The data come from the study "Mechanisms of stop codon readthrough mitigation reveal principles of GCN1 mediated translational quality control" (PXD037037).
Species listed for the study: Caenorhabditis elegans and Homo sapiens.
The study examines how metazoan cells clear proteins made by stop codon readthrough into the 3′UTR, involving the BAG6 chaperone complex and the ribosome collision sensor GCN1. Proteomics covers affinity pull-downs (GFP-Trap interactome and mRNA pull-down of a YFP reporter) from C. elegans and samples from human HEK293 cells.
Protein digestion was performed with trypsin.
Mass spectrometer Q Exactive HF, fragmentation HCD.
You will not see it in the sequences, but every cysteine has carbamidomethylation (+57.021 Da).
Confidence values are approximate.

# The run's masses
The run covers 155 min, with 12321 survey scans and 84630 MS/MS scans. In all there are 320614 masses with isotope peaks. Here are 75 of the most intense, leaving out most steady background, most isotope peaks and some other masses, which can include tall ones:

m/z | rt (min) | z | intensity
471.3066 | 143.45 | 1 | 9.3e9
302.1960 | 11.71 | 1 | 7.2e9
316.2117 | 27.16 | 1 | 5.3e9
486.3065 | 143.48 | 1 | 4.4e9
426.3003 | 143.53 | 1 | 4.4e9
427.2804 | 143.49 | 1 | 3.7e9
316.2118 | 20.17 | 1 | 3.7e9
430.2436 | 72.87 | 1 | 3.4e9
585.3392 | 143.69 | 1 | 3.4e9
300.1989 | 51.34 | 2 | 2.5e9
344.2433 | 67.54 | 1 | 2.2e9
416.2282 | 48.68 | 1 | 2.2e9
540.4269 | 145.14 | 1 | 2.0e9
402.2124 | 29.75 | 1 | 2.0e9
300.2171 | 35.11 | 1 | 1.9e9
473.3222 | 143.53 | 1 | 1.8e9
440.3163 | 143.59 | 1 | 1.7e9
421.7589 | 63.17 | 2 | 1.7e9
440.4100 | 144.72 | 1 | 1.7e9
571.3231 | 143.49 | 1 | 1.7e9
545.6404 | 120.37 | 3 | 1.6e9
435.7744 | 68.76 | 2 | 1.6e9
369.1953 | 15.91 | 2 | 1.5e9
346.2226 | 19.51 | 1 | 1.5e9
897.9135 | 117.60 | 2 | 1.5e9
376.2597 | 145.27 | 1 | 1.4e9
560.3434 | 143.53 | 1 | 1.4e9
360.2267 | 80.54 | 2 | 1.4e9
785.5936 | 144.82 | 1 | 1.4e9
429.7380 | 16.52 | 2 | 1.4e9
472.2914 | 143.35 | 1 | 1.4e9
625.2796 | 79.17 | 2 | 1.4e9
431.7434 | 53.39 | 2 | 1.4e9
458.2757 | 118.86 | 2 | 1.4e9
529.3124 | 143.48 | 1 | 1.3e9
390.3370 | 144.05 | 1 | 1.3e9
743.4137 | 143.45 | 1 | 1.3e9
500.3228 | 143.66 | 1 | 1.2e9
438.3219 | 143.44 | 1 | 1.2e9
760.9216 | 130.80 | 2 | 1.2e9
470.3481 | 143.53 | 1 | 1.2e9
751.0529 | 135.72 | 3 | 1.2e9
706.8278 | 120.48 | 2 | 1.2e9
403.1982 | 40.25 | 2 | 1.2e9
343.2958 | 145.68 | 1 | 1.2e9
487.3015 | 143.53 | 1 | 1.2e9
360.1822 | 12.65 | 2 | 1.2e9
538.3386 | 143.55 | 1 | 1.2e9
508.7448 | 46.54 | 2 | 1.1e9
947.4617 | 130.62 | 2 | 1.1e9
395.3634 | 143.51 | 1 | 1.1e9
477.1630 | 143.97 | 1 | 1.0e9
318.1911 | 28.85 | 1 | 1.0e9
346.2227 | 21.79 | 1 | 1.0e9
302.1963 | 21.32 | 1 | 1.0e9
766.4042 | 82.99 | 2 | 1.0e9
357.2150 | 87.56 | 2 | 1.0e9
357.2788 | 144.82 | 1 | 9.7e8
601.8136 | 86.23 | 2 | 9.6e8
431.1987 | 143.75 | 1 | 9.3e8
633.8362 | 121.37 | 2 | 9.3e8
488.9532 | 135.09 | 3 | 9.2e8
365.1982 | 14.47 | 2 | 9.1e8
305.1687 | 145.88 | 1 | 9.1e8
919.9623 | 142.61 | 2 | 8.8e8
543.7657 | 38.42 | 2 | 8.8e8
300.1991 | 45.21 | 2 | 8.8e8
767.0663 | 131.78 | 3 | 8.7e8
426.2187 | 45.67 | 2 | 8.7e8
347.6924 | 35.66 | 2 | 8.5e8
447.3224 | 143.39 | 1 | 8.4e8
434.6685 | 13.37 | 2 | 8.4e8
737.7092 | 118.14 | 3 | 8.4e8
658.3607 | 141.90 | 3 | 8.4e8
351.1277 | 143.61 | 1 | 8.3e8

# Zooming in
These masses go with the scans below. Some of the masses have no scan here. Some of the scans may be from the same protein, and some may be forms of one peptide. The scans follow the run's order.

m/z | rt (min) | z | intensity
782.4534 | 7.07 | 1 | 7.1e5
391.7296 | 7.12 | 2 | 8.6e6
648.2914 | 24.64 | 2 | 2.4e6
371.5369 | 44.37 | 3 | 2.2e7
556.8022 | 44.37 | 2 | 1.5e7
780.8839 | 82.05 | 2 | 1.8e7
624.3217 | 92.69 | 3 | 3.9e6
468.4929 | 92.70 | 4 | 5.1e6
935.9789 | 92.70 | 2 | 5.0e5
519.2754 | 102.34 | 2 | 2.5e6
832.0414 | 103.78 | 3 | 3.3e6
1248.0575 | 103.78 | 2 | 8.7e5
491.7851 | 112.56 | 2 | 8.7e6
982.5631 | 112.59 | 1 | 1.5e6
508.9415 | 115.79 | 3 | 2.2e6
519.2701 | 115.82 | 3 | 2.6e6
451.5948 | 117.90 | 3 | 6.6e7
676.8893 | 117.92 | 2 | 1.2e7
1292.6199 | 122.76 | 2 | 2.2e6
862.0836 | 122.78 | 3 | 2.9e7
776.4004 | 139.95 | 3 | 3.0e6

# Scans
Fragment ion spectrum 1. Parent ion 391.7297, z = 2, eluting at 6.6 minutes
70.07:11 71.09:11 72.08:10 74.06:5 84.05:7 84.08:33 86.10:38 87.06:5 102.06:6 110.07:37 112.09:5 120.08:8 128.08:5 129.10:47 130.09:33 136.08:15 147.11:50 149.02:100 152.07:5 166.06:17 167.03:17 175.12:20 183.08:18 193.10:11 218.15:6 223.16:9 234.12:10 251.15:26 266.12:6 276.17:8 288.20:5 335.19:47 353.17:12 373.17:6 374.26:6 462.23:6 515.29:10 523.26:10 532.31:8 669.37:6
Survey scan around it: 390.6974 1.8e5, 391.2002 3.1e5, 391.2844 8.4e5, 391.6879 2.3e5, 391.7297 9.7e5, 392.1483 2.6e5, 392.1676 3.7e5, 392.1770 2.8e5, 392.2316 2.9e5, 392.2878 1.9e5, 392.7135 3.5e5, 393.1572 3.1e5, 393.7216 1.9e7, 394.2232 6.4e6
Assignment: LHQSGIK [98%]
Annotation: 84.05 is imm Q-NH3, 84.08 is imm K-NH3, 86.10 is imm L/I, 110.07 is imm H, 129.10 is y1-H2O, 130.09 is y1-NH3, 147.11 is y1, 223.16 is a2, 251.15 is b2, 335.19 is y6++, 515.29 is y5-NH3, 523.26 is b5, 532.31 is y5, 669.37 is y6

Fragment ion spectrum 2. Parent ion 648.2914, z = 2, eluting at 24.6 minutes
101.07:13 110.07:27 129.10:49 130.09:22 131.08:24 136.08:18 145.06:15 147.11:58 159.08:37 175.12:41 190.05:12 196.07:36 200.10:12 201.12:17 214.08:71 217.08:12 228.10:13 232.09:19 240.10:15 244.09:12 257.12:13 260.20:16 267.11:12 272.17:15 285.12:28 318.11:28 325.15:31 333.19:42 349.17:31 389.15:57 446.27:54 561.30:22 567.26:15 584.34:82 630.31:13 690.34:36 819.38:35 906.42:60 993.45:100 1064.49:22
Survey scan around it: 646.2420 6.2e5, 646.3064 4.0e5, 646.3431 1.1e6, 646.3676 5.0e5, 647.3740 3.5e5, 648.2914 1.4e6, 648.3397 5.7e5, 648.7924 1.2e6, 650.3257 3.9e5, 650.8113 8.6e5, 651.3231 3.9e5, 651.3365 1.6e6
Assignment: GSSASSEEDIGTR [99%]
Annotation: 131.08 is int. SA-CO, 145.06 is b2, 159.08 is int. SA, 175.12 is y1, 214.08 is b3-H2O, 217.08 is int. SE, 232.09 is b3, 285.12 is b4-H2O, 333.19 is y3, 446.27 is y4, 561.30 is y5, 567.26 is y11-H2O++, 690.34 is y6, 819.38 is y7, 906.42 is y8, 993.45 is y9, 1064.49 is y10

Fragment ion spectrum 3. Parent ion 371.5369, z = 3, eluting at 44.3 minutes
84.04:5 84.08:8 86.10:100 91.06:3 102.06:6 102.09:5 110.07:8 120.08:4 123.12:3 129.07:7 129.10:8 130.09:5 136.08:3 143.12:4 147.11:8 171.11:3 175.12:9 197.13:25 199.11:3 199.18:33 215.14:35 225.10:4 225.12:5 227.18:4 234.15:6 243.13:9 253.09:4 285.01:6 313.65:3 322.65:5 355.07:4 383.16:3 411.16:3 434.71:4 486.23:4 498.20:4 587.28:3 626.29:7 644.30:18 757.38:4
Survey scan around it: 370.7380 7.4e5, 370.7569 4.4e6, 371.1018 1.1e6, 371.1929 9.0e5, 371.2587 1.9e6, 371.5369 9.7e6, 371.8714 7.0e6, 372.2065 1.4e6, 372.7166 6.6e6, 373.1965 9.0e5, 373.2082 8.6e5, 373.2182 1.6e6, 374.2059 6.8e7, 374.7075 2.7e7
Assignment: LIEIGTDHSK [99%]
Annotation: 84.04 is imm E-H2O, 84.08 is imm K-NH3, 86.10 is imm L/I, 102.06 is imm E, 110.07 is imm H, 129.10 is y1-H2O, 130.09 is y1-NH3, 143.12 is int. IG-CO, 147.11 is y1, 171.11 is int. IG, 199.18 is a2, 215.14 is int. IE-CO, 225.10 is int. HS, 225.12 is int. IE-H2O, 227.18 is b2, 234.15 is y2, 243.13 is int. IE, 253.09 is int. DH, 313.65 is y6-H2O++, 322.65 is y6++, 411.16 is int. GTDH, 434.71 is y8-H2O++, 486.23 is y4, 587.28 is y5, 626.29 is y6-H2O, 644.30 is y6, 757.38 is y7

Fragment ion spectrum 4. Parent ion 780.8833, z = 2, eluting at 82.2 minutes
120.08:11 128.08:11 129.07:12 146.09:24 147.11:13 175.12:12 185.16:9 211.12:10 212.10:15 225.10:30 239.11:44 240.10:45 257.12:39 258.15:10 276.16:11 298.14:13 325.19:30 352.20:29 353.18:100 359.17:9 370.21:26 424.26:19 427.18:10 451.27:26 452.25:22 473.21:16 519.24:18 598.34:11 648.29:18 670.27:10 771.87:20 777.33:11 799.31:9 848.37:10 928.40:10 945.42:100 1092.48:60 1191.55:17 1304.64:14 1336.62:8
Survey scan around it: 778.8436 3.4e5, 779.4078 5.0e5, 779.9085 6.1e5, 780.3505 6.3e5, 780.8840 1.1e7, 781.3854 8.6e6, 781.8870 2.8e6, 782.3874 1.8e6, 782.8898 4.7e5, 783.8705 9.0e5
Assignment: QQLVFPAEENEEK [99%]
Annotation: 120.08 is imm F, 147.11 is y1, 239.11 is b2-H2O, 240.10 is b2-NH3, 257.12 is b2, 258.15 is y2-H2O, 276.16 is y2, 298.14 is int. PAE, 352.20 is b3-H2O, 353.18 is b3-NH3, 370.21 is b3, 427.18 is int. PAEE, 451.27 is b4-H2O, 452.25 is b4-NH3, 473.21 is y8++, 519.24 is y4, 598.34 is b5-H2O, 648.29 is y5, 670.27 is int. PAEENE, 771.87 is precursor-H2O++, 777.33 is y6, 928.40 is y8-NH3, 945.42 is y8, 1092.48 is y9, 1191.55 is y10, 1304.64 is y11

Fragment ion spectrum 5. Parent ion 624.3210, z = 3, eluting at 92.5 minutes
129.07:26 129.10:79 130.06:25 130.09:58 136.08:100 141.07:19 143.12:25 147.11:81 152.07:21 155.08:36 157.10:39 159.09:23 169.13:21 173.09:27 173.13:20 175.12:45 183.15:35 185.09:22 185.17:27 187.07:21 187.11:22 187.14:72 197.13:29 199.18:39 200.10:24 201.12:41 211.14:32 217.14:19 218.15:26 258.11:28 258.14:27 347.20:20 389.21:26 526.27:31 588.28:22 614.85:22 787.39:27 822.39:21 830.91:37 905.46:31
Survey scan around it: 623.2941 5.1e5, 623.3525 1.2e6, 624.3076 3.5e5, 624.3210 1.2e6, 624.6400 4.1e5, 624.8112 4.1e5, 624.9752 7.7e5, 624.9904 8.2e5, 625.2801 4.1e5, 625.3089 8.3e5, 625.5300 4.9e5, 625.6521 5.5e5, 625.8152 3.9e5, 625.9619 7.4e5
Assignment: IPSSSSFLFHEIHNQK [90%]
Annotation: 129.10 is y1-H2O, 130.09 is y1-NH3, 147.11 is y1, 183.15 is a2, 211.14 is b2, 258.14 is y2-NH3, 389.21 is y3, 526.27 is y4, 787.39 is y13++, 822.39 is y14-NH3++, 830.91 is y14++, 905.46 is y7

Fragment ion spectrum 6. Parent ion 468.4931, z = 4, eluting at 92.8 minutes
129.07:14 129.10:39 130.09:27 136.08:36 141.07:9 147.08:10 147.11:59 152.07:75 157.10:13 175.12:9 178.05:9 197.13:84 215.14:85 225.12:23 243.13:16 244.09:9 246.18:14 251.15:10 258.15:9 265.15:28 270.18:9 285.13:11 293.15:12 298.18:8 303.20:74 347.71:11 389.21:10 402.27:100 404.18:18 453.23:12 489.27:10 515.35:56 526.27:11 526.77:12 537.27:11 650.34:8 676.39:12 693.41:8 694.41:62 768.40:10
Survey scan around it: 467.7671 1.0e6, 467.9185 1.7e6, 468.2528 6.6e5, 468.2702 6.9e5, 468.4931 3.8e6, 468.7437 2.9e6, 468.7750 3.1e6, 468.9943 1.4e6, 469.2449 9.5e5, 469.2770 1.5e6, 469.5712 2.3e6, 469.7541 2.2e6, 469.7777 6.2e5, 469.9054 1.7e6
The same neutral mass as scan 5, in a different charge state and at about the same time. Shared peaks include scan 5's y1, y3 and y4.
Assignment: IPSSSSFLFHEIHNQK [90%]
Annotation: 129.10 is y1-H2O, 130.09 is y1-NH3, 147.11 is y1, 258.15 is y2-NH3, 270.18 is a3, 298.18 is b3, 389.21 is y3, 453.23 is y7++, 526.27 is y4, 526.77 is y8++, 768.40 is y6

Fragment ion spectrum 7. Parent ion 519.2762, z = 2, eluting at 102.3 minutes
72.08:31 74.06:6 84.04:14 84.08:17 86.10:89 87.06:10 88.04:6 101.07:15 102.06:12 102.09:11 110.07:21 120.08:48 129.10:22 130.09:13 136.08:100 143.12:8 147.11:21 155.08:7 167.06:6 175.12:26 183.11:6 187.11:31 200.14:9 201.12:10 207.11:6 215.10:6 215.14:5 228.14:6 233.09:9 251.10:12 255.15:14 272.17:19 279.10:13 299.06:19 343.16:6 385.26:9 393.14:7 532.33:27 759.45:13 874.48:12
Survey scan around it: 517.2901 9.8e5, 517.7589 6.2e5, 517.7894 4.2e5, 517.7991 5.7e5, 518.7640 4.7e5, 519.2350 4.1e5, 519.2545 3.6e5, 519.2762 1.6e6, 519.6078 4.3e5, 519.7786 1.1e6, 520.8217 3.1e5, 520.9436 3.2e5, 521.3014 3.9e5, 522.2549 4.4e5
Assignment: YDNLFIPR [99%]
Annotation: 86.10 is imm L/I, 87.06 is imm N, 88.04 is imm D, 120.08 is imm F, 136.08 is imm Y, 175.12 is y1, 200.14 is int. NL-CO, 228.14 is int. NL, 251.10 is a2, 255.15 is y2-NH3, 272.17 is y2, 279.10 is b2, 343.16 is int. DNL, 385.26 is y3, 393.14 is b3, 532.33 is y4, 759.45 is y6, 874.48 is y7

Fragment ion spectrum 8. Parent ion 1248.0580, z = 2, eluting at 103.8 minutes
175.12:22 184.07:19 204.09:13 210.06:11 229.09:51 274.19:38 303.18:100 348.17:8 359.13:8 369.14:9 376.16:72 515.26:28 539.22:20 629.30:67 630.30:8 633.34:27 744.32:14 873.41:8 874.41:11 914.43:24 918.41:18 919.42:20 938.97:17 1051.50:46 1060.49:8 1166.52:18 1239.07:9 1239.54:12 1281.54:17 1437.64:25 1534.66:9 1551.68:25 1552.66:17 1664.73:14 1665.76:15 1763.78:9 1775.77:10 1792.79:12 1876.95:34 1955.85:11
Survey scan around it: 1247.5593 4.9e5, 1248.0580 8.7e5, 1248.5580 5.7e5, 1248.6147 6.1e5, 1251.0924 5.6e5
Assignment: NNFYYQLNGVDDHGIDNPDQR selected as M+1 [99%]
Annotation: 175.12 is y1, 229.09 is b2, 303.18 is y2, 348.17 is a3, 359.13 is b3-NH3, 376.16 is b3, 515.26 is y4, 539.22 is b4, 629.30 is y5, 744.32 is y6, 914.43 is y8, 1051.50 is y9, 1166.52 is y10, 1281.54 is y11, 1437.64 is y13, 1534.66 is y14-NH3, 1551.68 is y14, 1664.73 is y15, 1775.77 is y16-NH3, 1792.79 is y16, 1955.85 is y17

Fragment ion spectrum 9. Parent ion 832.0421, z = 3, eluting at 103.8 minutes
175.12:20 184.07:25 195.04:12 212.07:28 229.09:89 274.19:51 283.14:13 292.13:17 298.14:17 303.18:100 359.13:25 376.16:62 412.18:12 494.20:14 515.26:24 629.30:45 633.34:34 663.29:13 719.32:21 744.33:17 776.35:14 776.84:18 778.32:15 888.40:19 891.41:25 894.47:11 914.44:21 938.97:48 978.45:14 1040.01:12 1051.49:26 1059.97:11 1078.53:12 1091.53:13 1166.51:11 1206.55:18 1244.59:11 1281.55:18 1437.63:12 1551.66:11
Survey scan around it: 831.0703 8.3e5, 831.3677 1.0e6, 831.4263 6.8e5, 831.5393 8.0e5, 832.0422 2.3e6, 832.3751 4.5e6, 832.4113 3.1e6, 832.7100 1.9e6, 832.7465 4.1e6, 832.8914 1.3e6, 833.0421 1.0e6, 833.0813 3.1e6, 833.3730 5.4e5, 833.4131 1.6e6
Assignment: NNFYYQLNGVDDHGIDNPDQR [99%]
Annotation: 175.12 is y1, 212.07 is b2-NH3, 229.09 is b2, 292.13 is int. YQ, 303.18 is y2, 359.13 is b3-NH3, 376.16 is b3, 515.26 is y4, 629.30 is y5, 719.32 is y13++, 744.33 is y6, 776.35 is y14++, 888.40 is y16-NH3++, 914.44 is y8, 978.45 is y17++, 1051.49 is y9, 1059.97 is y18++, 1166.51 is y10, 1281.55 is y11, 1437.63 is y13, 1551.66 is y14

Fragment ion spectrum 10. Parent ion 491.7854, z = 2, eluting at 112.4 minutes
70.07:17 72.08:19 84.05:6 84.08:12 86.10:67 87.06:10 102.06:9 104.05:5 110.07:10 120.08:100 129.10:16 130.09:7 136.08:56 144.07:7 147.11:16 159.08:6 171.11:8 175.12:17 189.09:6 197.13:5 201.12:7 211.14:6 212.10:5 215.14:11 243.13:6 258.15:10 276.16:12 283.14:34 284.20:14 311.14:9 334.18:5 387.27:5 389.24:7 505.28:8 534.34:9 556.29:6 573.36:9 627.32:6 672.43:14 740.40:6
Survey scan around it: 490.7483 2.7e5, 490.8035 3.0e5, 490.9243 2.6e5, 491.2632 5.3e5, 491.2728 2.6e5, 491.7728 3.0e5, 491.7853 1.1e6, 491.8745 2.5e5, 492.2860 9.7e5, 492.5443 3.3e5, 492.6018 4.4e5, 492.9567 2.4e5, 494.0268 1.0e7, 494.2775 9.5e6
Assignment: FYVALIEK [99%]
Annotation: 72.08 is imm V, 84.05 is imm E-H2O, 84.08 is imm K-NH3, 86.10 is imm L/I, 102.06 is imm E, 120.08 is imm F, 129.10 is y1-H2O, 130.09 is y1-NH3, 136.08 is imm Y, 147.11 is y1, 171.11 is int. VA, 215.14 is int. IE-CO, 243.13 is int. IE, 258.15 is y2-H2O, 276.16 is y2, 283.14 is a2, 284.20 is int. VAL, 311.14 is b2, 334.18 is int. YVA, 389.24 is y3, 573.36 is y5, 672.43 is y6

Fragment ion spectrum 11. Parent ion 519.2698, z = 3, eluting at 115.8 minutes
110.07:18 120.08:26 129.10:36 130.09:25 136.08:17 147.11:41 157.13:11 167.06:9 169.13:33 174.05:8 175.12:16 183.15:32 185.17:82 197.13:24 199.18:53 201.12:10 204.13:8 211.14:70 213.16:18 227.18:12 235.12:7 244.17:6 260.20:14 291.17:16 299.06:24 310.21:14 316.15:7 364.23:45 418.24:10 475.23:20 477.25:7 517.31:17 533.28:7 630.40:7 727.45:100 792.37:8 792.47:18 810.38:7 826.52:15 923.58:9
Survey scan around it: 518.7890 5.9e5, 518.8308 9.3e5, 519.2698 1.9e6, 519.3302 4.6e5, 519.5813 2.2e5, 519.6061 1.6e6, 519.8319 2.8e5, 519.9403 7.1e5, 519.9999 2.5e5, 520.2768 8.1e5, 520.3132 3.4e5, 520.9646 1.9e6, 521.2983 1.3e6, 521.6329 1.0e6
Assignment: VIADM(+15.99)W(+31.99)PHQGILK [40%]; alternatively another sequence or form [60%]
Annotation: 110.07 is imm H, 129.10 is y1-H2O, 130.09 is y1-NH3, 147.11 is y1, 185.17 is a2, 213.16 is b2, 260.20 is y2, 533.28 is int. PHQGI, 792.47 is y7

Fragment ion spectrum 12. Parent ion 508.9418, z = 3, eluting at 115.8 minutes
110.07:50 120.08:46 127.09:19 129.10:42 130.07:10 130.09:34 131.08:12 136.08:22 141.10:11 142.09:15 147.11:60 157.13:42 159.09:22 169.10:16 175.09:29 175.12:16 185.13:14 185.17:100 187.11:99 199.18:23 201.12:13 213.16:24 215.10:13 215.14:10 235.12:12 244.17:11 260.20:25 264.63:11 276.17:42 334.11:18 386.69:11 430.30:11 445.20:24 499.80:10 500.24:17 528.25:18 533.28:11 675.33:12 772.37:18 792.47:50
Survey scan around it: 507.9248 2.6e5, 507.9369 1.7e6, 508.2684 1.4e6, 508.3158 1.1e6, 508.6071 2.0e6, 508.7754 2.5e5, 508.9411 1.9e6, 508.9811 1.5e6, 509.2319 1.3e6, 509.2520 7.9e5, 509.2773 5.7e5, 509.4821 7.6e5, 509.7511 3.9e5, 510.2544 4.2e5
Assignment: VIADM(+15.99)WPHQGILK selected as M+1 [75%]; alternatively VIADMW(+15.99)PHQGILK selected as M+1 [15%]
Positional isomers that this scan does not fully resolve.
Annotation, taking the likeliest candidate: 110.07 is imm H, 129.10 is y1-H2O, 130.09 is y1-NH3, 147.11 is y1, 159.09 is imm W, 185.17 is a2, 213.16 is b2, 260.20 is y2, 334.11 is int. ADM(+15.99), 430.30 is y4, 528.25 is b5-H2O, 533.28 is int. PHQGI, 792.47 is y7

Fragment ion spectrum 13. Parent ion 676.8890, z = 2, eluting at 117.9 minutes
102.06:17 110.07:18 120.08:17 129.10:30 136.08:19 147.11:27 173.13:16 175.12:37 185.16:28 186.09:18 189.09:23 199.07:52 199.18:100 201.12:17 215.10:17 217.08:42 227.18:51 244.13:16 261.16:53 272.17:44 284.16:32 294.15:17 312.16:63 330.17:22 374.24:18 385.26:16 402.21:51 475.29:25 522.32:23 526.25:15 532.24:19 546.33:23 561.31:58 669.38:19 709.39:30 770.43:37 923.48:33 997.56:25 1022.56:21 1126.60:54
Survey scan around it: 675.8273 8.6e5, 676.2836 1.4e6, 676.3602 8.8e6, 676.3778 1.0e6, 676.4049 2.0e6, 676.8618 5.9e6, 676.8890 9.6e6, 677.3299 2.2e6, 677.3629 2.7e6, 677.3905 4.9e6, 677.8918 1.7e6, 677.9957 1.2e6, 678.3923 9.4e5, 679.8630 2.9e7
Assignment: IIENLTFHLPR [99%]
Annotation: 102.06 is imm E, 110.07 is imm H, 120.08 is imm F, 175.12 is y1, 199.18 is a2, 227.18 is b2, 272.17 is y2, 385.26 is y3, 522.32 is y4, 669.38 is y5, 770.43 is y6, 997.56 is y8, 1126.60 is y9
Likely interfering peptide: ESIVDVYATINK, charge 2, m/z 676.36; its peaks: 147.11 is y1, 217.08 is b2, 261.16 is y2, 330.17 is b3, 374.24 is y3, 475.29 is y4, 709.39 is y6, 923.48 is y8, 1022.56 is y9

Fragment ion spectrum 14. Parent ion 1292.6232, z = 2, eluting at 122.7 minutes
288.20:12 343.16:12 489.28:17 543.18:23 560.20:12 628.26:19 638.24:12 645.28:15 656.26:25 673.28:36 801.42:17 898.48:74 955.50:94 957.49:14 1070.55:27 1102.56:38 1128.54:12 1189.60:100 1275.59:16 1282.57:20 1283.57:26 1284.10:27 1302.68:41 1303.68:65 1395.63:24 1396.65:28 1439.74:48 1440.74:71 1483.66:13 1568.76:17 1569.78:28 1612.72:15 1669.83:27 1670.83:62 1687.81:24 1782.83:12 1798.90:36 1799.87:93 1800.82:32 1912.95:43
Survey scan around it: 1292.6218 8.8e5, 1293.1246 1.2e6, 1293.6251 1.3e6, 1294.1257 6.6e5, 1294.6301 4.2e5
Assignment: ASGDDNLIETEHLSFGPPTNSNIR [99%]
Annotation: 288.20 is y2, 343.16 is int. DNL, 489.28 is y4, 543.18 is b6-NH3, 560.20 is b6, 645.28 is a7, 656.26 is b7-NH3, 673.28 is b7, 801.42 is y7, 898.48 is y8, 955.50 is y9, 1102.56 is y10, 1189.60 is y11, 1284.10 is precursor-NH3++, 1302.68 is y12, 1303.68 is y12 isotope, 1395.63 is b13, 1439.74 is y13, 1440.74 is y13 isotope, 1612.72 is b15-NH3, 1669.83 is y15

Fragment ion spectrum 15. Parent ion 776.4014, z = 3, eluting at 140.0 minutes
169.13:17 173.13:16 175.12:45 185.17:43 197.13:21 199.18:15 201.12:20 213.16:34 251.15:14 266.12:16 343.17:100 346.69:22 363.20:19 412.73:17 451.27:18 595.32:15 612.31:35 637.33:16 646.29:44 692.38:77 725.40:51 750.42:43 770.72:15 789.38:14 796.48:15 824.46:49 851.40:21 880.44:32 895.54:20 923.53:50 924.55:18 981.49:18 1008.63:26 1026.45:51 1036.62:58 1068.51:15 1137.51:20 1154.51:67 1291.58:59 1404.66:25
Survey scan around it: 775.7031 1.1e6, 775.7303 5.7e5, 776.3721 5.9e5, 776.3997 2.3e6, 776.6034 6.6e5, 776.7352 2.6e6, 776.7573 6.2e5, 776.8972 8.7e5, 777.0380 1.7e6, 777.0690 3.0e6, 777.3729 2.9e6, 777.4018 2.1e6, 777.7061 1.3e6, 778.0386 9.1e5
Assignment: RADPTALVVLHQ(+0.98)CDLGEYLR [40%]; alternatively another sequence or form [60%]
Annotation: 175.12 is y1, 185.17 is int. LV-CO, 213.16 is int. LV, 251.15 is int. LH, 343.17 is b3, 363.20 is b7++, 412.73 is b8++, 451.27 is y3, 612.31 is b6, 637.33 is y5, 646.29 is y10++, 725.40 is b7, 750.42 is y6, 770.72 is precursor-NH3+++, 789.38 is b14++, 824.46 is b8, 895.54 is a9, 923.53 is b9, 1008.63 is a10, 1036.62 is b10, 1154.51 is y9, 1291.58 is y10, 1404.66 is y11

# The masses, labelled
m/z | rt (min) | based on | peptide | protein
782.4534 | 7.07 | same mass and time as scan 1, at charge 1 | LHQSGIK | pmp-5
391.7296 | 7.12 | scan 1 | LHQSGIK | pmp-5
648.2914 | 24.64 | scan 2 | GSSASSEEDIGTR | lin-33
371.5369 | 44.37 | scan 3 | LIEIGTDHSK | cest-25
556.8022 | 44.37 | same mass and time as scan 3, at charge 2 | LIEIGTDHSK | cest-25
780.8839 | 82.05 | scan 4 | QQLVFPAEENEEK | pmp-5
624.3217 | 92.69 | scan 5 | IPSSSSFLFHEIHNQK | pmp-5
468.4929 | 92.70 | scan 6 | IPSSSSFLFHEIHNQK | pmp-5
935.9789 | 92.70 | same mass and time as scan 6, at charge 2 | IPSSSSFLFHEIHNQK | pmp-5
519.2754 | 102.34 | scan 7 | YDNLFIPR | cest-25
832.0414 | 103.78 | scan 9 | NNFYYQLNGVDDHGIDNPDQR | pmp-5
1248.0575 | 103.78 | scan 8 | NNFYYQLNGVDDHGIDNPDQR selected as M+1 | pmp-5
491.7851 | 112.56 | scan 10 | FYVALIEK | pmp-5
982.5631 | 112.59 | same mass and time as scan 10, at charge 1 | FYVALIEK | pmp-5
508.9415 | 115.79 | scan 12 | VIADM(+15.99)WPHQGILK selected as M+1 (site uncertain) | pmp-5
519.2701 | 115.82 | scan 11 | VIADM(+15.99)W(+31.99)PHQGILK (only a guess) | pmp-5, if the peptide is right
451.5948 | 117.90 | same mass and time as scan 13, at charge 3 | IIENLTFHLPR | pmp-5
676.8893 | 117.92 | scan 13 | IIENLTFHLPR | pmp-5
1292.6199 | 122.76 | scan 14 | ASGDDNLIETEHLSFGPPTNSNIR | pmp-5
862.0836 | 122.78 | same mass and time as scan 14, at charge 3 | ASGDDNLIETEHLSFGPPTNSNIR | pmp-5
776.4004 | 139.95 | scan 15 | RADPTALVVLHQ(+0.98)CDLGEYLR (only a guess) | C43E11.9, if the peptide is right

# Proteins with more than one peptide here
- Scans 1, 4, 5, 6, 8, 9, 10, 12, 13 and 14: 8 peptides of ABC transporter domain-containing protein (pmp-5, H2L034). These scans cover residues 63-70, 122-142, 352-358, 372-406, 426-438, 464-476 and 582-597 of its 598 residues. Scan 11 may belong here too.
- Scans 3 and 7: 2 peptides of Carboxylesterase type B domain-containing protein (cest-25, Q9BL43). These scans cover residues 302-309 and 377-386 of its 550 residues.